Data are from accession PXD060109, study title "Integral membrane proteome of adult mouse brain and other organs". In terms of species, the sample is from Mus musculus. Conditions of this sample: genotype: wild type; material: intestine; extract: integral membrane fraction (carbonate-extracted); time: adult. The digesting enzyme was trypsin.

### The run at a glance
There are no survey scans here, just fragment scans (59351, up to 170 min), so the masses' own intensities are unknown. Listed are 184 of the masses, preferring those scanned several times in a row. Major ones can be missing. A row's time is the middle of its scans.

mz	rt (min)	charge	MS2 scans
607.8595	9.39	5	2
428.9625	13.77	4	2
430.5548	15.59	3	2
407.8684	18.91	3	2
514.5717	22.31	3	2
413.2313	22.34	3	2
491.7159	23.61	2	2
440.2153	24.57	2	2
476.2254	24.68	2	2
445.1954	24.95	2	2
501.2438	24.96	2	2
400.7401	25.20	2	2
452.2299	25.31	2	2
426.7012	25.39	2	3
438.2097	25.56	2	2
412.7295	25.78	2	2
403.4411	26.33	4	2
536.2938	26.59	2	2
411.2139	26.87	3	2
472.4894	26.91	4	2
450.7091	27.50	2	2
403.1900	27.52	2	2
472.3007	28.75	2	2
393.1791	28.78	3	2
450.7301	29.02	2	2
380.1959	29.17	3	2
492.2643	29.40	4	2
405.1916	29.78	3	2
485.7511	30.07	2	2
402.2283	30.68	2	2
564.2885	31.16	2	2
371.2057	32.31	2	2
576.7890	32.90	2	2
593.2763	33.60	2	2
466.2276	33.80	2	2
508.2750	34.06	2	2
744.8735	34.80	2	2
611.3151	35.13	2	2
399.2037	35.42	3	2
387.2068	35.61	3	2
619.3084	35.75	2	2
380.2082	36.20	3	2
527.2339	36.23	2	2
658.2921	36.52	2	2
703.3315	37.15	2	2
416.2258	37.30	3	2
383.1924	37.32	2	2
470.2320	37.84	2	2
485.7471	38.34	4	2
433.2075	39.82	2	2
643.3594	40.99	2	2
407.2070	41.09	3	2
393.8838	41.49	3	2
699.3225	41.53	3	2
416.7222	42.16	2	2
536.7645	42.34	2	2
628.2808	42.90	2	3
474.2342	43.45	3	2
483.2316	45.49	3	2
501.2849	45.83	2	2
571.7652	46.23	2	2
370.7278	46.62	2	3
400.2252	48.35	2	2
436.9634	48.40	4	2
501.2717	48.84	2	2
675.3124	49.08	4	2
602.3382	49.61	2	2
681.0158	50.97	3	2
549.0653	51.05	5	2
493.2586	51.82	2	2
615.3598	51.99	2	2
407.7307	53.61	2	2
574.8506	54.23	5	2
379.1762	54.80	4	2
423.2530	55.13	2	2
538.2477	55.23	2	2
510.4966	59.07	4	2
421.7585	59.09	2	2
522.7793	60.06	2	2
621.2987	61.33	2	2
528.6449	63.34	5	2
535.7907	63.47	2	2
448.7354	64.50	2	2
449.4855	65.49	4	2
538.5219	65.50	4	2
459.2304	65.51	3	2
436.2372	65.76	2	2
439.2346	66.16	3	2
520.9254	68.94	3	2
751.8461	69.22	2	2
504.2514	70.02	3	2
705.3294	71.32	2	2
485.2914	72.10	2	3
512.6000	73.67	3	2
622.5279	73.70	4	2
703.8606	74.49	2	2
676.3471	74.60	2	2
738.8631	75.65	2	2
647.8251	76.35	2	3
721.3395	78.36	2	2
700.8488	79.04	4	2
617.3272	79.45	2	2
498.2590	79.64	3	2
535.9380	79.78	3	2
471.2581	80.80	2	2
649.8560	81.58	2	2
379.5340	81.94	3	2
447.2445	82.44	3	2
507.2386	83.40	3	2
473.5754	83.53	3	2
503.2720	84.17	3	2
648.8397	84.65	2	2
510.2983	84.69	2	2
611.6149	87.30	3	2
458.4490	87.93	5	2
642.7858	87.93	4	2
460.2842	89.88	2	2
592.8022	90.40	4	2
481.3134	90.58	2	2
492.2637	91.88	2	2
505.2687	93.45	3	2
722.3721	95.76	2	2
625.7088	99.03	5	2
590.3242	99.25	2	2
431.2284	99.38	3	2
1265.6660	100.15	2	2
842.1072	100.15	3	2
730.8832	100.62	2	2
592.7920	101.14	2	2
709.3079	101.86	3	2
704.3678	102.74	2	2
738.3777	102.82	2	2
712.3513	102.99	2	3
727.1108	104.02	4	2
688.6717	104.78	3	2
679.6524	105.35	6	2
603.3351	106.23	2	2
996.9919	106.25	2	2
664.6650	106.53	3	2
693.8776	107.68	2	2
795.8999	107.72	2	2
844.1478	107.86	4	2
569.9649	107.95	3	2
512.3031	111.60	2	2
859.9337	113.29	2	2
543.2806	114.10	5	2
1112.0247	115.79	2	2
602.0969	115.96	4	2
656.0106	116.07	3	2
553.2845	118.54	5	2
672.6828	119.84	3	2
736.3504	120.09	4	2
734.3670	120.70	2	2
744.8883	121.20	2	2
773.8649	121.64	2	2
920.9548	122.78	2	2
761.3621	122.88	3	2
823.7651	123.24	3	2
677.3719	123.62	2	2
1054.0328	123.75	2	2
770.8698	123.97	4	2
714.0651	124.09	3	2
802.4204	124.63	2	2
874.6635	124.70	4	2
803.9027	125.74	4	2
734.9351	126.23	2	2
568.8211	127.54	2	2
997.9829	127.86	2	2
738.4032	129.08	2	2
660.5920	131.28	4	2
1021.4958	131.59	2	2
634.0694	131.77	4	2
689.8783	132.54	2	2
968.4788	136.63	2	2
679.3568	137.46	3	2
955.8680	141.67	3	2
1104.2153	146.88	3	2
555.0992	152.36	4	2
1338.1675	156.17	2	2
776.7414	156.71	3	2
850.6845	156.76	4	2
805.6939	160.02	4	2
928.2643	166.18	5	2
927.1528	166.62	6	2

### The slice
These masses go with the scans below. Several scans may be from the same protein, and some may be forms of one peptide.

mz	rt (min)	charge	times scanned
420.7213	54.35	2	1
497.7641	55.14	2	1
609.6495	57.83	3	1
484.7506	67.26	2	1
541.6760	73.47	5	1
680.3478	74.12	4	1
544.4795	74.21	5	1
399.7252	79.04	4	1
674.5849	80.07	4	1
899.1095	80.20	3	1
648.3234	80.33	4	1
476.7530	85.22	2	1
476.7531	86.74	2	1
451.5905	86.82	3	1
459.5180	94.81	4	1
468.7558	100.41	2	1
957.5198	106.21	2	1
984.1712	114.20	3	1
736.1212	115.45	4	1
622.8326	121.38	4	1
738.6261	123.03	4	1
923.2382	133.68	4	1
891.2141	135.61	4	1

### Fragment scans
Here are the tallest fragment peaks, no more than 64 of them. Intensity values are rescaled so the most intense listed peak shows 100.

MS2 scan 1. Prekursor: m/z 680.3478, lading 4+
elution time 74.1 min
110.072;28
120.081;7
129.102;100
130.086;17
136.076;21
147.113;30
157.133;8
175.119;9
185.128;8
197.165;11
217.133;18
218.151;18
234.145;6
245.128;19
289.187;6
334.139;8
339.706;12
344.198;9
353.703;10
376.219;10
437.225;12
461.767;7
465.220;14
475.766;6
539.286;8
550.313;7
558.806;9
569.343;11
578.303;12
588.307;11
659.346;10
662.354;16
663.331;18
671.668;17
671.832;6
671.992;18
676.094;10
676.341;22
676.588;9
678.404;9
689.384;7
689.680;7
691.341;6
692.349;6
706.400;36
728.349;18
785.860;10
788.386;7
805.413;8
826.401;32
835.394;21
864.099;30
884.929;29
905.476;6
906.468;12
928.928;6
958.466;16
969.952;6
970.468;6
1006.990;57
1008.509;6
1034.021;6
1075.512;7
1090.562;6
Annotation: 147.113: y(1), 218.151: y(2), 289.187: y(3), 376.219: y(4), 539.286: y(5), 728.349: y(12)²⁺, 785.860: y(13)²⁺, 835.394: y(14)²⁺, 884.929: y(15)²⁺, 958.466: y(16)²⁺, 1006.990: y(17)²⁺, 671.668: y(17)³⁺, 1075.512: y(18)²⁺, 826.401: y(22)³⁺, 864.099: y(23)³⁺, 569.343: b(6), 706.400: b(7), 353.703: b(7)²⁺, 475.766: b(9)²⁺, 1034.021: b(18)²⁺, 689.680: b(18)³⁺, 1090.562: b(19)²⁺, 129.102: y(1)-H2O, 130.086: y(1)-NH3, 689.384: b(7)-NH3, 678.404: a(7), 676.094: precursor-NH3⁴⁺, 217.133: internal PF-CO, 245.128: internal PF, 344.198: internal PFV, 110.072: immonium H, 120.081: immonium F, 136.076: immonium Y, 676.341: precursor-NH3⁴⁺ isotope, 676.588: precursor-NH3⁴⁺ 2nd isotope
Best candidate: KLGAQAHPFVVDC[Carbamidomethyl]SQR[Methyl]EEIYSAAK, 30% or KLGAQAHPFVVDC[Carbamidomethyl]SQRE[Methyl]EIYSAAK, 30% or KLGAQAHPFVVDC[Carbamidomethyl]SQREE[Methyl]IYSAAK, 30%
Positional isomers that this scan does not fully resolve.

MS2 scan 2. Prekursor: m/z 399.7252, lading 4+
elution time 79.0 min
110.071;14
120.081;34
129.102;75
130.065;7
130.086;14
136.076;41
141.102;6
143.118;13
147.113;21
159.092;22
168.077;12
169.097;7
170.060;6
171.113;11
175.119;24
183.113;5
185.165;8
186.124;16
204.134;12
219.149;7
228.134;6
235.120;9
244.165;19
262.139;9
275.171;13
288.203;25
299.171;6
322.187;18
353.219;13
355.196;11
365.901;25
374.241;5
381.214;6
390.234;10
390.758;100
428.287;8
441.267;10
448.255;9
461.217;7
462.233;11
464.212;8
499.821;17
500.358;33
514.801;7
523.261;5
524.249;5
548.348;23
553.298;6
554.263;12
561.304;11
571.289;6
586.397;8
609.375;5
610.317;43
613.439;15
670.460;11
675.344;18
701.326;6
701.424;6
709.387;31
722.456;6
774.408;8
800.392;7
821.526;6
Annotation: 147.113: y(1), 262.139: y(2), 390.234: y(3), 553.298: y(4), 610.317: y(5), 709.387: y(6), 355.196: y(6)²⁺, 228.134: b(2), 129.102: y(1)-H2O, 130.086: y(1)-NH3, 219.149: b(4)-H2O²⁺, 448.255: internal VGYK, 462.233: internal KFDA, 464.212: internal GYKD, 120.081: immonium F, 136.076: immonium Y
Best candidate: INVKFDAVVGYKDK, 99%

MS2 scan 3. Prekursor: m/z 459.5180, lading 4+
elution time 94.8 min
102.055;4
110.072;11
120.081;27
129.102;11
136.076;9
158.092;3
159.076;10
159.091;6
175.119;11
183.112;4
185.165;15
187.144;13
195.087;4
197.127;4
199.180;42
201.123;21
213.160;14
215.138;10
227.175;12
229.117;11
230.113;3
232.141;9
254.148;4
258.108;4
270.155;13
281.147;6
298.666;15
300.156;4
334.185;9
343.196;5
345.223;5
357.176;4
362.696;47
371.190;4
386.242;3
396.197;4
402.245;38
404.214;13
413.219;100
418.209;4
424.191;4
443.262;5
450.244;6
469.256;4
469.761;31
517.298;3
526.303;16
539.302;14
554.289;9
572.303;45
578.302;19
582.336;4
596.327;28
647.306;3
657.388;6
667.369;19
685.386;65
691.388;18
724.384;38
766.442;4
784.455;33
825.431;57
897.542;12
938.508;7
Annotation: 175.119: y(1), 232.141: y(2), 345.223: y(3), 402.245: y(4), 539.302: y(5), 270.155: y(5)²⁺, 596.327: y(6), 298.666: y(6)²⁺, 334.185: y(7)²⁺, 724.384: y(8), 362.696: y(8)²⁺, 825.431: y(9), 413.219: y(9)²⁺, 938.508: y(10), 469.761: y(10)²⁺, 526.303: y(11)²⁺, 386.242: b(4), 443.262: b(5), 572.303: b(6), 685.386: b(7), 343.196: b(7)²⁺, 784.455: b(8), 897.542: b(9), 158.092: y(1)-NH3, 404.214: y(9)-H2O²⁺, 517.298: y(11)-H2O²⁺, 554.289: b(6)-H2O, 766.442: b(8)-H2O, 657.388: a(7), 159.076: internal TG, 185.165: internal IV-CO, 187.144: internal IT-CO, 195.087: internal GH, 197.127: internal IT-H2O, 199.180: internal LI-CO, 213.160: internal IV, 215.138: internal IT, 227.175: internal LI, 230.113: internal TGA, 258.108: internal AGE, 300.156: internal GEI, 357.176: internal VAGE, 371.190: internal AGEI, 102.055: immonium E, 110.072: immonium H
Best candidate: KSVAGEIVLITGAGHGIGR, 99%

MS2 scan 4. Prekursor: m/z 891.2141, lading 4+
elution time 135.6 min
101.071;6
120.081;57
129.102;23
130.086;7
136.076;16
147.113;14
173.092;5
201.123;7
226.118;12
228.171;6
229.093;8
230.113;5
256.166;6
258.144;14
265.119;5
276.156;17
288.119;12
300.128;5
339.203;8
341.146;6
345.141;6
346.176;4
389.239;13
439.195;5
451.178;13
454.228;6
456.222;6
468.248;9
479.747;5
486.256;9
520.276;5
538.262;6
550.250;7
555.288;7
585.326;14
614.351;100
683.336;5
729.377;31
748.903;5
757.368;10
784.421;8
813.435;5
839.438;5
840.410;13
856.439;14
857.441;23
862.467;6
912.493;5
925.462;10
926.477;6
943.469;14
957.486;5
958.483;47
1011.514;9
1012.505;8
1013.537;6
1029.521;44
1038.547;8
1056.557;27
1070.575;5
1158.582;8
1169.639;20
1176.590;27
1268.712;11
Annotation: 147.113: y(1), 276.156: y(2), 389.239: y(3), 614.351: y(5), 729.377: y(6), 857.441: y(7), 958.483: y(8), 479.747: y(8)²⁺, 1029.521: y(9), 1176.590: y(10), 228.171: b(2), 486.256: b(4), 585.326: b(5), 757.368: b(7), 856.439: b(8), 943.469: b(9), 1056.557: b(10), 1169.639: b(11), 1268.712: b(12), 748.903: b(14)²⁺, 784.421: b(15)²⁺, 862.467: b(17)²⁺, 129.102: y(1)-H2O, 130.086: y(1)-NH3, 258.144: y(2)-H2O, 840.410: y(7)-NH3, 1011.514: y(9)-H2O, 1158.582: y(10)-H2O, 339.203: b(3)-H2O, 468.248: b(4)-H2O, 925.462: b(9)-H2O, 1038.547: b(10)-H2O, 1070.575: b(21)-H2O²⁺, 173.092: internal TA, 201.123: internal SI, 226.118: internal PQ, 229.093: internal NN, 230.113: internal TQ, 256.166: internal GVV, 265.119: internal YT, 288.119: internal TAD, 300.128: internal NNA, 341.146: internal QDP, 345.141: internal TQD, 454.228: internal DPQI, 101.071: immonium Q, 120.081: immonium F, 136.076: immonium Y
Best candidate: VKEEVGDVSILVNNAGVVYTADLFATQDPQIEK, 99%

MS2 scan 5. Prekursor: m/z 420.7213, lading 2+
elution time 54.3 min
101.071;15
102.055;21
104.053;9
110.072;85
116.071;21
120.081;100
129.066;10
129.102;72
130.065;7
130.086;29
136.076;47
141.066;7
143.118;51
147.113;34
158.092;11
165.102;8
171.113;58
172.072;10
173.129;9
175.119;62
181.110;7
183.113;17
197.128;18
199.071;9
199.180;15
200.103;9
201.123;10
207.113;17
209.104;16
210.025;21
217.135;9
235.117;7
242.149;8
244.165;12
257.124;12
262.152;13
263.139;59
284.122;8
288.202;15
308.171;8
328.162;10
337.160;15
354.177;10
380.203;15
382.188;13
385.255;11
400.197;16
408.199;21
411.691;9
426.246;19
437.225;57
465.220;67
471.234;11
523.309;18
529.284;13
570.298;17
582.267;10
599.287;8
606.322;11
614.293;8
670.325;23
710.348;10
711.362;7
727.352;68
Annotation: 263.139: y(2), 400.197: y(3), 471.234: y(4), 599.287: y(5), 670.325: y(6), 727.352: y(7), 171.113: b(2), 242.149: b(3), 382.188: y(3)-H2O, 582.267: y(5)-NH3, 143.118: a(2), 257.124: internal GAQ, 328.162: internal GAQA, 337.160: internal QAH, 408.199: internal AQAH, 101.071: immonium Q, 110.072: immonium H, 120.081: immonium F
Best candidate: LGAQAHPF, 99%

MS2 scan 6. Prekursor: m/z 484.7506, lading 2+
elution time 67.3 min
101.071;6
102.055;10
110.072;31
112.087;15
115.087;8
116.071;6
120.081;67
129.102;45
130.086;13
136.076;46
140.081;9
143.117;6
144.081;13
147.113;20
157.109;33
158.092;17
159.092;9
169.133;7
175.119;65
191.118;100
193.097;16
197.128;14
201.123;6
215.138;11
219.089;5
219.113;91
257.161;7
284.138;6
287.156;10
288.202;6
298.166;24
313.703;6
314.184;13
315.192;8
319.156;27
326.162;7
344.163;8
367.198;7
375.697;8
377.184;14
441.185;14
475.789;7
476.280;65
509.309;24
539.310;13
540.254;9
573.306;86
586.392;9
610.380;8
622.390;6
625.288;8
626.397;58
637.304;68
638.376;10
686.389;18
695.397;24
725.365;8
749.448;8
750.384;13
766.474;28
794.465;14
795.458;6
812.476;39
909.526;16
Annotation: 147.113: y(1), 441.185: y(3), 540.254: y(4), 637.304: y(5), 319.156: y(5)²⁺, 750.384: y(6), 375.697: y(6)²⁺, 219.113: b(2), 129.102: y(1)-H2O, 130.086: y(1)-NH3, 377.184: y(3)-CH4SO, 573.306: y(5)-CH4SO, 287.156: y(5)-CH4SO²⁺, 686.389: y(6)-CH4SO, 314.184: b(3)-H2O, 191.118: a(2), 344.163: internal PVM[Oxidation], 120.081: immonium F
Best candidate: AFLPVM[Oxidation]M[Oxidation]K, 99%
Another precursor seems to contribute: RWPVVGVR (2+), giving 175.119: y(1), 539.310: b(4), 626.397: y(6), 638.376: b(5), 695.397: b(6), 794.465: b(7), 812.476: y(7)

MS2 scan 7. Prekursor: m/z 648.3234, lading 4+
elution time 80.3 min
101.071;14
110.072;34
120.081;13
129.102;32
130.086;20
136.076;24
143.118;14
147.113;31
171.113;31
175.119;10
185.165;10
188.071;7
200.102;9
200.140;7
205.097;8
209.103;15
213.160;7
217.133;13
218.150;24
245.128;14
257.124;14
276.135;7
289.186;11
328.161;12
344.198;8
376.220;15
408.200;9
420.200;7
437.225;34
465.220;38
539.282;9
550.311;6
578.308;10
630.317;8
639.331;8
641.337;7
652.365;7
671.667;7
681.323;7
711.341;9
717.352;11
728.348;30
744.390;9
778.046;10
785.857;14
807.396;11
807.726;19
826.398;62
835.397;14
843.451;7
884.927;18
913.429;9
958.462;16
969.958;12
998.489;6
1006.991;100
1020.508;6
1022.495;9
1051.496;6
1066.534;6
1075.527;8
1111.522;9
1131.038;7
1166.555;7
Annotation: 147.113: y(1), 218.150: y(2), 289.186: y(3), 376.220: y(4), 539.282: y(5), 652.365: y(6), 728.348: y(12)²⁺, 785.857: y(13)²⁺, 835.397: y(14)²⁺, 884.927: y(15)²⁺, 958.462: y(16)²⁺, 1006.991: y(17)²⁺, 671.667: y(17)³⁺, 1075.527: y(18)²⁺, 717.352: y(18)³⁺, 807.396: y(21)³⁺, 826.398: y(22)³⁺, 171.113: b(2), 578.308: b(6), 969.958: b(17)²⁺, 129.102: y(1)-H2O, 130.086: y(1)-NH3, 200.140: y(2)-H2O, 998.489: y(17)-NH3²⁺, 1166.555: y(20)-NH3²⁺, 143.118: a(2), 550.311: a(6), 200.102: internal AQ, 209.103: internal AH, 217.133: internal PF-CO, 245.128: internal PF, 257.124: internal GAQ, 328.161: internal GAQA, 344.198: internal PFV, 408.200: internal AQAH, 101.071: immonium Q, 110.072: immonium H, 120.081: immonium F, 136.076: immonium Y, 807.726: y(21)³⁺ isotope
Best candidate: LGAQAHPFVVDC[Propionamide]SQREEIYSAAK, 70%

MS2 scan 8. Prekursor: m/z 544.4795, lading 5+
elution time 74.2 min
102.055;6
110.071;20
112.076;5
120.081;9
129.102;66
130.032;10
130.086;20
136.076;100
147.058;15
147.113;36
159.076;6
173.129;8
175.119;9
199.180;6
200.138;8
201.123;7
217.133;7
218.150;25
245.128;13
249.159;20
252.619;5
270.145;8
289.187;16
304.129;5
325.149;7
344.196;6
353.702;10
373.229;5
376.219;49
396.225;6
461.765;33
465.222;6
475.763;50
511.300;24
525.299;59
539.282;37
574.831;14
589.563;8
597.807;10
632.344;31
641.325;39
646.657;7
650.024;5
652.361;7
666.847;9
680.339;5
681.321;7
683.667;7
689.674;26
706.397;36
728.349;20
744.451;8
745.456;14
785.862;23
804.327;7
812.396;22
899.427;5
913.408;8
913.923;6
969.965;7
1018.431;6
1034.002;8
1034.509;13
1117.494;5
Annotation: 147.113: y(1), 218.150: y(2), 289.187: y(3), 376.219: y(4), 539.282: y(5), 270.145: y(5)²⁺, 652.361: y(6), 597.807: y(10)²⁺, 641.325: y(11)²⁺, 728.349: y(12)²⁺, 785.862: y(13)²⁺, 706.397: b(7), 353.702: b(7)²⁺, 475.763: b(9)²⁺, 525.299: b(10)²⁺, 574.831: b(11)²⁺, 632.344: b(12)²⁺, 646.657: b(17)³⁺, 1034.002: b(18)²⁺, 689.674: b(18)³⁺, 129.102: y(1)-H2O, 130.086: y(1)-NH3, 200.138: y(2)-H2O, 201.123: y(2)-NH3, 159.076: internal SA, 217.133: internal PF-CO, 245.128: internal PF, 344.196: internal PFV, 102.055: immonium E, 110.071: immonium H, 120.081: immonium F, 136.076: immonium Y, 1034.509: b(18)²⁺ isotope
Best candidate: KLGAQAHPFVVDC[Propionamide]SQREEIYSAAK, 90%

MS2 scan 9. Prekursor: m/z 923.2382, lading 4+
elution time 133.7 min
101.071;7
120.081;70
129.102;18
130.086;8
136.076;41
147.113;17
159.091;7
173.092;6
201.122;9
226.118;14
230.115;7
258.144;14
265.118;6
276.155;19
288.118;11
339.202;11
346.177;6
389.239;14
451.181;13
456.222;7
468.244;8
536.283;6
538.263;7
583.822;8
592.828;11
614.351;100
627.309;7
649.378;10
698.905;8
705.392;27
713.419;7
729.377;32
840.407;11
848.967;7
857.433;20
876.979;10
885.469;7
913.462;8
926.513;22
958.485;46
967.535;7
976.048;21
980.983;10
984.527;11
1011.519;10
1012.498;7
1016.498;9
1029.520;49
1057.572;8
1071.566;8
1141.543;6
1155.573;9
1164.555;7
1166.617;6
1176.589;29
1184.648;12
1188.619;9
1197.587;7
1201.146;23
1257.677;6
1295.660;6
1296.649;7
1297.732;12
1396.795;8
Relative to scan 4, this peptide measures about 128.10 Da heavier. Recurring here: scan 4's y(1), y(2), y(3), y(6), y(7), y(8), y(9) and y(10). Moved by the same mass: scan 4's b(4) to 614.351 (b(5) here), b(5) to 713.419 (b(6) here), b(7) to 885.469 (b(8) here), b(8) to 984.527 (b(9) here), b(9) to 1071.566 (b(10) here).
Annotation: 147.113: y(1), 276.155: y(2), 389.239: y(3), 729.377: y(6), 857.433: y(7), 958.485: y(8), 1029.520: y(9), 1176.589: y(10), 614.351: b(5), 713.419: b(6), 885.469: b(8), 984.527: b(9), 1071.566: b(10), 536.283: b(10)²⁺, 1184.648: b(11), 592.828: b(11)²⁺, 1297.732: b(12), 649.378: b(12)²⁺, 1396.795: b(13), 698.905: b(13)²⁺, 876.979: b(17)²⁺, 926.513: b(18)²⁺, 976.048: b(19)²⁺, 1057.572: b(20)²⁺, 705.392: b(20)³⁺, 1201.146: b(23)²⁺, 1257.677: b(24)²⁺, 129.102: y(1)-H2O, 130.086: y(1)-NH3, 258.144: y(2)-H2O, 840.407: y(7)-NH3, 1011.519: y(9)-H2O, 1012.498: y(9)-NH3, 583.822: b(11)-H2O²⁺, 967.535: b(19)-NH3²⁺, 173.092: internal TA, 201.122: internal SI, 226.118: internal PQ, 230.115: internal TQ, 265.118: internal YT, 288.118: internal TAD, 339.202: internal PQI, 451.181: internal YTAD, 468.244: internal PQIE, 101.071: immonium Q, 120.081: immonium F, 136.076: immonium Y
Best candidate: KVKEEVGDVSILVNNAGVVYTADLFATQDPQIEK, 99%

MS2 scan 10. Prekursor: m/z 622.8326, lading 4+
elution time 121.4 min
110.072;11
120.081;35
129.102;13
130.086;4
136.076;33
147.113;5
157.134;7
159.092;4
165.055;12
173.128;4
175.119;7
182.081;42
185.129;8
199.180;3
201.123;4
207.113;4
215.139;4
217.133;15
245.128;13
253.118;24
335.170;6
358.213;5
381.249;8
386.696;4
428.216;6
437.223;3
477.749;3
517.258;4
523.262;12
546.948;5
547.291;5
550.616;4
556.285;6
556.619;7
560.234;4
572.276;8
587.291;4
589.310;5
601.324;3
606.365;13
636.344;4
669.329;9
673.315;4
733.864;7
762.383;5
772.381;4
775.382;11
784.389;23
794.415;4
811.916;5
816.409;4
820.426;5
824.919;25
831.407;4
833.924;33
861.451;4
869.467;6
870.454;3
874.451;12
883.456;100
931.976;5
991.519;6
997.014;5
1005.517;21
Annotation: 182.081: y(1), 253.118: y(2), 560.234: b(5), 673.315: b(6), 772.381: b(7), 386.696: b(7)²⁺, 437.223: b(8)²⁺, 733.864: b(15)²⁺, 784.389: b(16)²⁺, 523.262: b(16)³⁺, 833.924: b(17)²⁺, 556.285: b(17)³⁺, 883.456: b(18)²⁺, 589.310: b(18)³⁺, 931.976: b(19)²⁺, 1005.517: b(20)²⁺, 428.216: b(8)-H2O²⁺, 477.749: b(9)-H2O²⁺, 775.382: b(16)-H2O²⁺, 824.919: b(17)-H2O²⁺, 874.451: b(18)-H2O²⁺, 997.014: b(20)-NH3²⁺, 157.134: internal LA-CO, 173.128: internal VT-CO, 185.129: internal LA, 201.123: internal VT, 217.133: internal PF-CO, 245.128: internal PF, 358.213: internal PFL, 110.072: immonium H, 120.081: immonium F, 136.076: immonium Y, 556.619: b(17)³⁺ isotope
Best candidate: NNHGHIVTVASAAGHTVVPFLLAY, 99%

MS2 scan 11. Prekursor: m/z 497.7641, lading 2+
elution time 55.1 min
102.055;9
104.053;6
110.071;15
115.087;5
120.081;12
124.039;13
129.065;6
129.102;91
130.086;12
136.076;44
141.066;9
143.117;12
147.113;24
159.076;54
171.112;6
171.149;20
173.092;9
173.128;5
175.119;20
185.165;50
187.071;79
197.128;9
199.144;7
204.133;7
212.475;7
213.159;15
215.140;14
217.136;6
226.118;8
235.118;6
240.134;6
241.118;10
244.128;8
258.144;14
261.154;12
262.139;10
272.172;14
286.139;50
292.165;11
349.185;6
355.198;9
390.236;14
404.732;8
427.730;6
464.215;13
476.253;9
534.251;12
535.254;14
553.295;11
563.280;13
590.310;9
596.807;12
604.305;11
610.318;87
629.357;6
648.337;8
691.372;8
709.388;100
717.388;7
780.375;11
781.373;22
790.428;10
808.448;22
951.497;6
Relative to scan 2, this peptide measures about 601.36 Da lighter. Recurring here: scan 2's y(1), y(2), y(3), y(4), y(5), y(6) and y(6)²⁺.
Annotation: 147.113: y(1), 262.139: y(2), 390.236: y(3), 553.295: y(4), 610.318: y(5), 709.388: y(6), 355.198: y(6)²⁺, 808.448: y(7), 404.732: y(7)²⁺, 187.071: b(2), 286.139: b(3), 129.102: y(1)-H2O, 130.086: y(1)-NH3, 244.128: y(2)-H2O, 691.372: y(6)-H2O, 159.076: a(2), 258.144: a(3), 143.117: internal AV-CO, 171.112: internal AV, 171.149: internal VV-CO, 199.144: internal VV, 292.165: internal YK, 349.185: internal GYK, 464.215: internal GYKD, 136.076: immonium Y
Best candidate: DAVVGYKDK, 99%

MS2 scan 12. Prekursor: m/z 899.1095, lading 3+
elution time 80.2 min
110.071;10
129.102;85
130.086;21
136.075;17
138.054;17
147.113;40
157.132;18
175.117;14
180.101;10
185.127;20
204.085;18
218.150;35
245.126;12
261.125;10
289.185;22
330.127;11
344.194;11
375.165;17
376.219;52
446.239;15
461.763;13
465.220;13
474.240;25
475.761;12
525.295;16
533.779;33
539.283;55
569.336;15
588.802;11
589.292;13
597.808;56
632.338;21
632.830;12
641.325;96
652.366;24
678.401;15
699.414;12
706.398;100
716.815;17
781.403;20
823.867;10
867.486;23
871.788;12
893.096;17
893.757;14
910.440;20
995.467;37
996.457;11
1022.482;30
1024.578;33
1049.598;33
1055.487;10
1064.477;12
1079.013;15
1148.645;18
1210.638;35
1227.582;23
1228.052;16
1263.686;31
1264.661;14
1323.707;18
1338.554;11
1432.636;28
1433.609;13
Relative to scan 8, this peptide measures about 23.05 Da lighter. The peaks in common include that scan's y(1), y(2), y(3), y(4), y(5), y(6), y(10)²⁺ and y(11)²⁺. Moved by the same mass, divided by the ion's charge: that scan's b(18)²⁺ to 1022.482, y(12)²⁺ to 716.815.
Annotation: 147.113: y(1), 218.150: y(2), 289.185: y(3), 376.219: y(4), 539.283: y(5), 652.366: y(6), 781.403: y(7), 910.440: y(8), 533.779: y(9)²⁺, 597.808: y(10)²⁺, 641.325: y(11)²⁺, 1432.636: y(12), 716.815: y(12)²⁺, 823.867: y(14)²⁺, 995.467: y(17)²⁺, 1227.582: y(22)²⁺, 569.336: b(6), 706.398: b(7), 475.761: b(9)²⁺, 1049.598: b(10), 525.295: b(10)²⁺, 1148.645: b(11), 1263.686: b(12), 632.338: b(12)²⁺, 1022.482: b(18)²⁺, 1079.013: b(19)²⁺, 129.102: y(1)-H2O, 130.086: y(1)-NH3, 180.101: y(4)-NH3²⁺, 588.802: y(10)-H2O²⁺, 589.292: y(10)-NH3²⁺, 1055.487: y(18)-NH3²⁺, 678.401: a(7), 893.096: precursor-H2O³⁺, 245.126: internal PF, 344.194: internal PFV, 110.071: immonium H, 136.075: immonium Y
Best candidate: KLGAQAHPFVVDC[Trioxidation]SQREEIYSAAK, 85%

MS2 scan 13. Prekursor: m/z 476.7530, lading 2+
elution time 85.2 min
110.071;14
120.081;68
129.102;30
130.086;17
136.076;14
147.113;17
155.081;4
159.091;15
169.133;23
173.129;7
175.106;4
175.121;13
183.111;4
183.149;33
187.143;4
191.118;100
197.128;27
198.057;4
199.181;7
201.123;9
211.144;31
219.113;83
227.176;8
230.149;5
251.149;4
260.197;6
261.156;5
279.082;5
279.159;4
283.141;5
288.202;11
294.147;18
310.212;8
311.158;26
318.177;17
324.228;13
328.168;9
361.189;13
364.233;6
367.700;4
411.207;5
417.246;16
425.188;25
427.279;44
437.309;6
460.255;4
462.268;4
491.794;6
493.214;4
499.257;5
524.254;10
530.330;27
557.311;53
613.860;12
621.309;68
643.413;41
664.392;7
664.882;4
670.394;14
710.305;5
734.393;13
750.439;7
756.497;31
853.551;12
Compared with scan 6, the neutral mass is about 16.00 Da lighter. Recurring here: that scan's b(2) and y(1). Shifted by that mass, divided by the ion's charge: scan 6's y(3) to 425.188, y(4) to 524.254, y(5) to 621.309, y(5)²⁺ to 311.158, y(6) to 734.393.
Annotation: 147.113: y(1), 294.147: y(2), 425.188: y(3), 524.254: y(4), 621.309: y(5), 311.158: y(5)²⁺, 734.393: y(6), 367.700: y(6)²⁺, 219.113: b(2), 129.102: y(1)-H2O, 130.086: y(1)-NH3, 230.149: y(2)-CH4SO, 361.189: y(3)-CH4SO, 460.255: y(4)-CH4SO, 557.311: y(5)-CH4SO, 279.159: y(5)-CH4SO²⁺, 670.394: y(6)-CH4SO, 191.118: a(2), 169.133: internal PV-CO, 183.149: internal LP-CO, 197.128: internal PV, 211.144: internal LP, 279.082: internal MM[Oxidation], 310.212: internal LPV, 328.168: internal PVM, 120.081: immonium F
Best candidate: AFLPVMM[Oxidation]K, 95%

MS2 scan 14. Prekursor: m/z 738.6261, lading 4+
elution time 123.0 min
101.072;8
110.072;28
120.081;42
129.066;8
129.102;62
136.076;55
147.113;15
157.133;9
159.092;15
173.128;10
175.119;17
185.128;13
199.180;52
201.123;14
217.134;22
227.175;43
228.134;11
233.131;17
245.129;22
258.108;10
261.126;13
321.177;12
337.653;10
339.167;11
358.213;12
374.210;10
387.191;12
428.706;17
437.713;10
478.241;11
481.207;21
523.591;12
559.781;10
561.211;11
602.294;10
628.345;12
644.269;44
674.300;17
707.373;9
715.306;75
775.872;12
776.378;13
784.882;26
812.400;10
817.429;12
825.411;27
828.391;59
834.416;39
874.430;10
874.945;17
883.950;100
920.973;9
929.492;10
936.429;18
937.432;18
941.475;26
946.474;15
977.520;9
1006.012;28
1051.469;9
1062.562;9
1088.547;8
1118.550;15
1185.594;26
Annotation: 147.113: y(1), 321.177: y(3), 481.207: y(4), 644.269: y(5), 715.306: y(6), 828.391: y(7), 941.475: y(8), 1088.547: y(9), 1185.594: y(10), 561.211: b(5), 674.300: b(6), 337.653: b(6)²⁺, 387.191: b(7)²⁺, 437.713: b(8)²⁺, 784.882: b(16)²⁺, 523.591: b(16)³⁺, 834.416: b(17)²⁺, 883.950: b(18)²⁺, 1006.012: b(20)²⁺, 1062.562: b(21)²⁺, 129.102: y(1)-H2O, 428.706: b(8)-H2O²⁺, 478.241: b(9)-H2O²⁺, 775.872: b(16)-H2O²⁺, 825.411: b(17)-H2O²⁺, 874.945: b(18)-H2O²⁺, 101.072: internal AG-CO, 129.066: internal AG, 157.133: internal LA-CO, 173.128: internal VT-CO, 185.128: internal LA, 199.180: internal LL-CO, 201.123: internal VT, 217.134: internal PF-CO, 227.175: internal LL, 245.129: internal PF, 358.213: internal PFL, 110.072: immonium H, 120.081: immonium F, 136.076: immonium Y, 776.378: b(16)-H2O²⁺ isotope
Best candidate: N[Deamidated]NHGHIVTVASAAGHTVVPFLLAYC[Carbamidomethyl]SSK, 70% or NN[Deamidated]HGHIVTVASAAGHTVVPFLLAYC[Carbamidomethyl]SSK, 30%
Positional isomers that this scan does not fully resolve.

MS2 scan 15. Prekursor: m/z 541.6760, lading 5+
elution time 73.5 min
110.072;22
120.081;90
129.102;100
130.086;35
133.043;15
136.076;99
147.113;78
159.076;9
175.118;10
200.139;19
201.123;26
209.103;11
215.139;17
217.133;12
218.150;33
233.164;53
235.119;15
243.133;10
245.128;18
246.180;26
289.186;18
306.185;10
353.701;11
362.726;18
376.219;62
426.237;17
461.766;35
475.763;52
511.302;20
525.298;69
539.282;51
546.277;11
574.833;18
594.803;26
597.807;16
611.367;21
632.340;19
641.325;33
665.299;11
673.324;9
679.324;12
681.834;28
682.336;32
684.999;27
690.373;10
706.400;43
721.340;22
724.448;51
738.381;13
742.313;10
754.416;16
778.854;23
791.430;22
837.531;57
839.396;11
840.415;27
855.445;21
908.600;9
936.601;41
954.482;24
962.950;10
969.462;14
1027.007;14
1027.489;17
Relative to scan 12, this peptide measures about 9.04 Da heavier. Recurring here: that scan's b(12)²⁺, y(1), y(2), y(3), y(4), y(5), y(10)²⁺ and y(11)²⁺. Moved by the same mass, divided by the ion's charge: that scan's b(18)²⁺ to 1027.007, y(12)²⁺ to 721.340.
Annotation: 147.113: y(1), 218.150: y(2), 289.186: y(3), 376.219: y(4), 539.282: y(5), 597.807: y(10)²⁺, 641.325: y(11)²⁺, 721.340: y(12)²⁺, 778.854: y(13)²⁺, 706.400: b(7), 353.701: b(7)²⁺, 475.763: b(9)²⁺, 525.298: b(10)²⁺, 574.833: b(11)²⁺, 632.340: b(12)²⁺, 1027.007: b(18)²⁺, 684.999: b(18)³⁺, 129.102: y(1)-H2O, 130.086: y(1)-NH3, 200.139: y(2)-H2O, 201.123: y(2)-NH3, 159.076: internal SA, 209.103: internal AH, 215.139: internal EI-CO, 217.133: internal PF-CO, 235.119: internal HP, 243.133: internal EI, 245.128: internal PF, 110.072: immonium H, 120.081: immonium F, 133.043: immonium C(cam), 136.076: immonium Y
Best candidate: KLGAQAHPFVVDC[Carbamidomethyl]SQREEIYSAAK, 99%

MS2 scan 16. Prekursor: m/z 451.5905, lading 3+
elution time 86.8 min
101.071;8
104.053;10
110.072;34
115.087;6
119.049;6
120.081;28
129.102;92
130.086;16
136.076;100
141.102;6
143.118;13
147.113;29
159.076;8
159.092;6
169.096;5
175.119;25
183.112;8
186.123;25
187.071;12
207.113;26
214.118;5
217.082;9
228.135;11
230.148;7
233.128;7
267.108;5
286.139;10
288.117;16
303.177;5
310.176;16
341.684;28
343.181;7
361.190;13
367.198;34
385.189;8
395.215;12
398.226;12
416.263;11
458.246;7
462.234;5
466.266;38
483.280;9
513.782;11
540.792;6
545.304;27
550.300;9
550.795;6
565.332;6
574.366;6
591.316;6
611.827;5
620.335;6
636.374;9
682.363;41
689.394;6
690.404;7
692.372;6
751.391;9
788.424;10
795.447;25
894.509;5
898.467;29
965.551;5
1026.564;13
Compared with scan 2, this peptide measures about 243.12 Da lighter. The peaks in common include scan 2's b(2) and y(1). Moved by the same mass: that scan's y(4) to 310.176 (y(2) here), y(5) to 367.198 (y(3) here), y(6) to 466.266 (y(4) here).
Annotation: 147.113: y(1), 310.176: y(2), 367.198: y(3), 466.266: y(4), 565.332: y(5), 636.374: y(6), 751.391: y(7), 898.467: y(8), 1026.564: y(9), 513.782: y(9)²⁺, 620.335: y(11)²⁺, 228.135: b(2), 788.424: b(7), 129.102: y(1)-H2O, 130.086: y(1)-NH3, 611.827: y(11)-NH3²⁺, 286.139: internal DAV, 462.234: internal KFDA, 120.081: immonium F, 136.076: immonium Y
Best candidate: INVKFDAVVGYK, 99%
Another precursor seems to contribute: TKMPYTDAVIHEIQR (4+), giving 175.119: y(1), 230.148: b(2), 303.177: y(2), 361.190: b(3), 416.263: y(3), 458.246: b(4), 545.304: y(4), 682.363: y(5), 795.447: y(6), 894.509: y(7), 965.551: y(8)

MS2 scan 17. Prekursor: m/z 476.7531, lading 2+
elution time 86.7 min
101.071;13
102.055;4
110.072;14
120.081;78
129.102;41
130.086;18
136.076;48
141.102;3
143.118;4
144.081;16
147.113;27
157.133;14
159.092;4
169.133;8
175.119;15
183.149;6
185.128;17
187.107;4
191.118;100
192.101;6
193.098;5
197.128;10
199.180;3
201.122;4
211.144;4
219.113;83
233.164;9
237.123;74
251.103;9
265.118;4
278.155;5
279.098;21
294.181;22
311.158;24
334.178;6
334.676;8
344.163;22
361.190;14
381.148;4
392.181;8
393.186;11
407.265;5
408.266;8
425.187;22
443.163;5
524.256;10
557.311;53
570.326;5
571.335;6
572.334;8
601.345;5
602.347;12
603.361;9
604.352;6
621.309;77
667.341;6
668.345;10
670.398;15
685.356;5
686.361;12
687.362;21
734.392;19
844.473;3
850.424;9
The same precursor as scan 13, but 2 min later. A modification may sit on another residue here, which would move the fragments between the two sites. Recurring here: scan 13's b(2), y(1), y(3), y(4), y(5), y(5)²⁺ and y(6).
Annotation: 147.113: y(1), 278.155: y(2), 425.187: y(3), 524.256: y(4), 621.309: y(5), 311.158: y(5)²⁺, 734.392: y(6), 219.113: b(2), 129.102: y(1)-H2O, 130.086: y(1)-NH3, 361.190: y(3)-CH4SO, 557.311: y(5)-CH4SO, 670.398: y(6)-CH4SO, 191.118: a(2), 169.133: internal PV-CO, 183.149: internal LP-CO, 197.128: internal PV, 211.144: internal LP, 344.163: internal PVM[Oxidation], 120.081: immonium F
Best candidate: AFLPVM[Oxidation]MK, 90% or AFLPVMM[Oxidation]K, 5%
Positional isomers that this scan does not fully resolve.

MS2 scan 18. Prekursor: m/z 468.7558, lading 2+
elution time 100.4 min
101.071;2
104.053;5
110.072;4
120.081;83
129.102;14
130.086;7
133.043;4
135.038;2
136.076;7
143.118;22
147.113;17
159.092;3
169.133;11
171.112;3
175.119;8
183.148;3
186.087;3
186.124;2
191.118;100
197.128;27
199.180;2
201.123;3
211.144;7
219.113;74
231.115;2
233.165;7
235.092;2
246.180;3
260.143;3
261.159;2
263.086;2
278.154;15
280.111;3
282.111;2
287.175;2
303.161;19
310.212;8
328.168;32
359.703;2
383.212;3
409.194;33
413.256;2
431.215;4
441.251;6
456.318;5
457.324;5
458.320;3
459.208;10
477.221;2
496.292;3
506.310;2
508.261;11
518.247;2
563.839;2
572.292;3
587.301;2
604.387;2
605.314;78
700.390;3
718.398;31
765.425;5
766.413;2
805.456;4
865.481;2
Compared with scan 13, the neutral mass is about 15.99 Da lighter. The peaks in common include that scan's b(2) and y(1). Moved by the same mass, divided by the ion's charge: that scan's y(2) to 278.154, y(3) to 409.194, y(4) to 508.261, y(5) to 605.314, y(5)²⁺ to 303.161.
Annotation: 147.113: y(1), 278.154: y(2), 409.194: y(3), 508.261: y(4), 605.314: y(5), 303.161: y(5)²⁺, 718.398: y(6), 359.703: y(6)²⁺, 219.113: b(2), 129.102: y(1)-H2O, 130.086: y(1)-NH3, 260.143: y(2)-H2O, 191.118: a(2), 169.133: internal PV-CO, 183.148: internal LP-CO, 197.128: internal PV, 211.144: internal LP, 231.115: internal VM, 233.165: internal FL-CO, 235.092: internal MM-CO, 261.159: internal FL, 263.086: internal MM, 310.212: internal LPV, 328.168: internal PVM, 441.251: internal LPVM, 459.208: internal PVMM, 104.053: immonium M, 120.081: immonium F
Best candidate: AFLPVMMK, 99%

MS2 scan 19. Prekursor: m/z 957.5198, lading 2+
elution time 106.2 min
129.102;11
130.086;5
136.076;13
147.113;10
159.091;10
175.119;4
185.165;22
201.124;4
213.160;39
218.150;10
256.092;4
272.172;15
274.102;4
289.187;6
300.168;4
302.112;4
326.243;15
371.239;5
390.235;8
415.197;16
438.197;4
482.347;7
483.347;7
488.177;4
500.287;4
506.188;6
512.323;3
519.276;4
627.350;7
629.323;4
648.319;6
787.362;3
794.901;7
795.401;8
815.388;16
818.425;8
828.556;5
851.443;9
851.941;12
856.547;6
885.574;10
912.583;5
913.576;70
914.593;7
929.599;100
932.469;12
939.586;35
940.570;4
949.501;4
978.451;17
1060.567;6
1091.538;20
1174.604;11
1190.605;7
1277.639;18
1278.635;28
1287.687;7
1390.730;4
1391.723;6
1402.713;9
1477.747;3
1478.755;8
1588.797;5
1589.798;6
Annotation: 147.113: y(1), 218.150: y(2), 289.187: y(3), 390.235: y(4), 519.276: y(5), 648.319: y(6), 818.425: y(8), 932.469: y(9), 1060.567: y(10), 1174.604: y(11), 1287.687: y(12), 1402.713: y(13), 1588.797: y(14), 794.901: y(14)²⁺, 851.443: y(15)²⁺, 213.160: b(2), 326.243: b(3), 512.323: b(4), 627.350: b(5), 129.102: y(1)-H2O, 130.086: y(1)-NH3, 201.124: y(2)-NH3, 185.165: a(2), 300.168: internal KNG, 415.197: internal LWD, 159.091: immonium W, 795.401: y(14)²⁺ isotope, 851.941: y(15)²⁺ isotope, 1589.798: y(14) isotope
Best candidate: LVLWDINKNGIEETAAK, 99%
Another precursor seems to contribute: EGSYSISVLYGEEEVPR (2+), giving 175.119: y(1), 272.172: y(2), 274.102: b(3), 371.239: y(3), 629.323: y(5), 815.388: y(7), 978.451: y(8), 1091.538: y(9), 1190.605: y(10), 1277.639: y(11), 1477.747: y(13)

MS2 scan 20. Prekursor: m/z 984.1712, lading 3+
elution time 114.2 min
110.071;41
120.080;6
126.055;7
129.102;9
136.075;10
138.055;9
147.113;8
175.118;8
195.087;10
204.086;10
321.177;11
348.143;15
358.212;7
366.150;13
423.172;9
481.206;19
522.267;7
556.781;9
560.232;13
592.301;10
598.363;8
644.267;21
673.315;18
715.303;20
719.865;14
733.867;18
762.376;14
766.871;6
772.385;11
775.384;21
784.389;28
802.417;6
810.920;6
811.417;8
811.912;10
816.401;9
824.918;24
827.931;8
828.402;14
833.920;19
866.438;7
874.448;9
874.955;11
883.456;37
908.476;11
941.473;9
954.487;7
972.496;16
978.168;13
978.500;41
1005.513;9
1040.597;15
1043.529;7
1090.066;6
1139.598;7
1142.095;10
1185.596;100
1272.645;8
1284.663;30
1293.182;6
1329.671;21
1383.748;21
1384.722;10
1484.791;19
Against scan 10, the neutral mass is about 462.19 Da heavier. The peaks in common include that scan's b(5), b(6), b(7), b(15)²⁺, b(16)²⁺, b(17)²⁺, b(18)²⁺ and b(20)²⁺. Shifted by that mass: scan 10's y(1) to 644.267 (y(5) here), y(2) to 715.303 (y(6) here).
Annotation: 147.113: y(1), 321.177: y(3), 481.206: y(4), 644.267: y(5), 715.303: y(6), 828.402: y(7), 941.473: y(8), 1185.596: y(10), 1284.663: y(11), 1383.748: y(12), 1484.791: y(13), 811.417: y(14)²⁺, 954.487: y(18)²⁺, 1090.066: y(21)²⁺, 1139.598: y(22)²⁺, 1293.182: y(25)²⁺, 366.150: b(3), 423.172: b(4), 560.232: b(5), 673.315: b(6), 772.385: b(7), 972.496: b(9), 1043.529: b(10), 522.267: b(10)²⁺, 1272.645: b(13), 1329.671: b(14), 733.867: b(15)²⁺, 784.389: b(16)²⁺, 833.920: b(17)²⁺, 883.456: b(18)²⁺, 1005.513: b(20)²⁺, 129.102: y(1)-H2O, 802.417: y(14)-H2O²⁺, 866.438: y(16)-H2O²⁺, 348.143: b(3)-H2O, 556.781: b(11)-H2O²⁺, 592.301: b(12)-H2O²⁺, 775.384: b(16)-H2O²⁺, 824.918: b(17)-H2O²⁺, 874.448: b(18)-H2O²⁺, 874.955: b(18)-NH3²⁺, 978.168: precursor-H2O³⁺, 978.500: precursor-NH3³⁺, 195.087: internal HG, 358.212: internal PFL, 110.071: immonium H, 120.080: immonium F, 136.075: immonium Y, 811.912: y(14)²⁺ isotope
Best candidate: NNHGHIVTVASAAGHTVVPFLLAYC[Carbamidomethyl]SSK, 99%

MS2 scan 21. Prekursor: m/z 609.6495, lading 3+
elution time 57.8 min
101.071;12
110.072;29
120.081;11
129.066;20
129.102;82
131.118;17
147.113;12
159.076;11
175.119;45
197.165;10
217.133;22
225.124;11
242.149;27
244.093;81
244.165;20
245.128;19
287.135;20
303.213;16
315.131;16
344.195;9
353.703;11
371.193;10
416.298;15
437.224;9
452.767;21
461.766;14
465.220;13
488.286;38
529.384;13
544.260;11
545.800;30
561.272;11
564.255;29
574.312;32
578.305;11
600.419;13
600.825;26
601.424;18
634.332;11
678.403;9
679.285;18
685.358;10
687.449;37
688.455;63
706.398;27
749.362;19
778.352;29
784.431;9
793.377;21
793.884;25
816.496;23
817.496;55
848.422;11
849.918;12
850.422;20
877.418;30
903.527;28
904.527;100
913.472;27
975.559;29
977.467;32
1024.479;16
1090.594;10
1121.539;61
Compared with scan 12, the neutral mass is about 868.38 Da lighter. Recurring here: that scan's b(7). Shifted by that mass, divided by the ion's charge: scan 12's y(12) to 564.255 (y(4) here), y(17)²⁺ to 561.272 (y(9)²⁺ here), y(22)²⁺ to 793.377 (y(14)²⁺ here).
Annotation: 175.119: y(1), 564.255: y(4), 679.285: y(5), 778.352: y(6), 877.418: y(7), 1024.479: y(8), 1121.539: y(9), 561.272: y(9)²⁺, 793.377: y(14)²⁺, 849.918: y(15)²⁺, 706.398: b(7), 353.703: b(7)²⁺, 678.403: a(7), 242.149: internal LGA, 344.195: internal PFV, 101.071: immonium Q, 110.072: immonium H, 120.081: immonium F, 793.884: y(14)²⁺ isotope, 850.422: y(15)²⁺ isotope
Best candidate: KLGAQAHPFVVDC[Propionamide]SQR, 70%

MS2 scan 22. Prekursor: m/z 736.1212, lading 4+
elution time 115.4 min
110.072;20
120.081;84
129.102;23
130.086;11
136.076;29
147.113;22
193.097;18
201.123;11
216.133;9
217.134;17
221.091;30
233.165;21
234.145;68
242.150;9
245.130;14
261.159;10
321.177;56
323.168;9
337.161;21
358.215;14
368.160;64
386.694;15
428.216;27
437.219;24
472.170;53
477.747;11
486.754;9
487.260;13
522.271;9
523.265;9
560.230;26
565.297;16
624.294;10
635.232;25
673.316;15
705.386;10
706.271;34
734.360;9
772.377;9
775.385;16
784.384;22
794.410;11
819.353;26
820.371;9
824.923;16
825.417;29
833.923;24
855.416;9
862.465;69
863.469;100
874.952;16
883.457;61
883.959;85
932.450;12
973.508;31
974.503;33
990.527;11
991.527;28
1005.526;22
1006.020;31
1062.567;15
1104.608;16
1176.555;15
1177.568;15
Relative to scan 20, this peptide measures about 9.04 Da lighter. Shared peaks include that scan's b(7), b(10)²⁺, b(16)²⁺, b(17)²⁺, b(18)²⁺, b(20)²⁺, y(1) and y(3). Shifted by that mass: that scan's y(4) to 472.170, y(5) to 635.232, y(6) to 706.271, y(7) to 819.353, y(8) to 932.450.
Annotation: 147.113: y(1), 234.145: y(2), 321.177: y(3), 472.170: y(4), 635.232: y(5), 706.271: y(6), 819.353: y(7), 932.450: y(8), 1176.555: y(10), 560.230: b(5), 673.316: b(6), 337.161: b(6)²⁺, 772.377: b(7), 386.694: b(7)²⁺, 437.219: b(8)²⁺, 486.754: b(9)²⁺, 522.271: b(10)²⁺, 784.384: b(16)²⁺, 523.265: b(16)³⁺, 833.923: b(17)²⁺, 883.457: b(18)²⁺, 1005.526: b(20)²⁺, 129.102: y(1)-H2O, 130.086: y(1)-NH3, 216.133: y(2)-H2O, 855.416: b(8)-H2O, 428.216: b(8)-H2O²⁺, 477.747: b(9)-H2O²⁺, 775.385: b(16)-H2O²⁺, 824.923: b(17)-H2O²⁺, 825.417: b(17)-NH3²⁺, 874.952: b(18)-NH3²⁺, 201.123: internal VT, 217.134: internal PF-CO, 233.165: internal FL-CO, 245.130: internal PF, 261.159: internal FL, 358.215: internal PFL, 110.072: immonium H, 120.081: immonium F, 136.076: immonium Y, 883.959: b(18)²⁺ isotope, 1006.020: b(20)²⁺ isotope, 1177.568: y(10) isotope
Best candidate: NNHGHIVTVASAAGHTVVPFLLAYC[Trioxidation]SSK, 90%

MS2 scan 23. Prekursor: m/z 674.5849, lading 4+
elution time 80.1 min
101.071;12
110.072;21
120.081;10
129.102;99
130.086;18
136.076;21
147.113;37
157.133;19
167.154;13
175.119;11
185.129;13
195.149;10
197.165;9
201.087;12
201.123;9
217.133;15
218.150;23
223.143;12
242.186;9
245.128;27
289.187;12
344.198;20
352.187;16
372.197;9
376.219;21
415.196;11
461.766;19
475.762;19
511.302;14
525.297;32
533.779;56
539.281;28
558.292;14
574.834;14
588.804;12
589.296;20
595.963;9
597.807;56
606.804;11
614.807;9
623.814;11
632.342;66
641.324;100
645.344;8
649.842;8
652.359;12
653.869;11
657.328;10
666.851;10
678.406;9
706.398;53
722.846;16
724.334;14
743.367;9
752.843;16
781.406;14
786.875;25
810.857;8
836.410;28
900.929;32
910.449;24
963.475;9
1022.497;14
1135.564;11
The same neutral mass as scan 12, at another charge and at about the same time. Shared peaks include that scan's y(4), y(5), y(6), y(7), y(8), y(9)²⁺, y(10)²⁺ and y(11)²⁺.
Annotation: 147.113: y(1), 218.150: y(2), 289.187: y(3), 376.219: y(4), 539.281: y(5), 652.359: y(6), 781.406: y(7), 910.449: y(8), 533.779: y(9)²⁺, 597.807: y(10)²⁺, 641.324: y(11)²⁺, 242.186: b(2), 706.398: b(7), 475.762: b(9)²⁺, 525.297: b(10)²⁺, 574.834: b(11)²⁺, 632.342: b(12)²⁺, 595.963: b(16)³⁺, 129.102: y(1)-H2O, 130.086: y(1)-NH3, 201.123: y(2)-NH3, 588.804: y(10)-H2O²⁺, 589.296: y(10)-NH3²⁺, 678.406: a(7), 217.133: internal PF-CO, 245.128: internal PF, 344.198: internal PFV, 372.197: internal SQR, 558.292: internal PFVVD, 101.071: immonium Q, 110.072: immonium H, 120.081: immonium F, 136.076: immonium Y
Best candidate: KLGAQAHPFVVDC[Trioxidation]SQREEIYSAAK, 90%

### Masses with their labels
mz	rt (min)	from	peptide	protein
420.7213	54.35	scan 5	LGAQAHPF	Hsd17b11
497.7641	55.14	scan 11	DAVVGYKDK	Hsd17b11
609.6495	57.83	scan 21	KLGAQAHPFVVDC[Propionamide]SQR (uncertain)	Hsd17b11, if the peptide is right
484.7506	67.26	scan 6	AFLPVM[Oxidation]M[Oxidation]K	Hsd17b11
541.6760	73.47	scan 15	KLGAQAHPFVVDC[Carbamidomethyl]SQREEIYSAAK	Hsd17b11
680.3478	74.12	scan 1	KLGAQAHPFVVDC[Carbamidomethyl]SQR[Methyl]EEIYSAAK (site uncertain)	Hsd17b11
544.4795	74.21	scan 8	KLGAQAHPFVVDC[Propionamide]SQREEIYSAAK	Hsd17b11
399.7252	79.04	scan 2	INVKFDAVVGYKDK	Hsd17b11
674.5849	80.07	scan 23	KLGAQAHPFVVDC[Trioxidation]SQREEIYSAAK	Hsd17b11
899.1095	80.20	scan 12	KLGAQAHPFVVDC[Trioxidation]SQREEIYSAAK	Hsd17b11
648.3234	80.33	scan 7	LGAQAHPFVVDC[Propionamide]SQREEIYSAAK (uncertain)	Hsd17b11, if the peptide is right
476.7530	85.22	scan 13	AFLPVMM[Oxidation]K	Hsd17b11
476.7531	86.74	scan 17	AFLPVM[Oxidation]MK (site uncertain)	Hsd17b11
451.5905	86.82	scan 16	INVKFDAVVGYK	Hsd17b11
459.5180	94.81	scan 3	KSVAGEIVLITGAGHGIGR	Hsd17b11
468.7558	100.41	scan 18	AFLPVMMK	Hsd17b11
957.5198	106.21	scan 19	LVLWDINKNGIEETAAK	Hsd17b11
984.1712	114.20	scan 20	NNHGHIVTVASAAGHTVVPFLLAYC[Carbamidomethyl]SSK	Hsd17b11
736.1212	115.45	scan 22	NNHGHIVTVASAAGHTVVPFLLAYC[Trioxidation]SSK	Hsd17b11
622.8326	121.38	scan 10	NNHGHIVTVASAAGHTVVPFLLAY	Hsd17b11
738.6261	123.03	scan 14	N[Deamidated]NHGHIVTVASAAGHTVVPFLLAYC[Carbamidomethyl]SSK (site uncertain)	Hsd17b11
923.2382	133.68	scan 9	KVKEEVGDVSILVNNAGVVYTADLFATQDPQIEK	Hsd17b11
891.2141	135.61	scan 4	VKEEVGDVSILVNNAGVVYTADLFATQDPQIEK	Hsd17b11

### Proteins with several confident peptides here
- Scans 1, 2, 3, 4, 5, 6, 8, 9, 10, 11, 12, 13, 14, 15, 16, 17, 18, 19, 20, 22 and 23: 12 peptides of Estradiol 17-beta-dehydrogenase 11 (Hsd17b11, Q9EQ06). These scans cover residues 32-50, 63-79, 82-139, 154-189 and 285-298 of its 298 residues. Scans 7 and 21 may belong here too.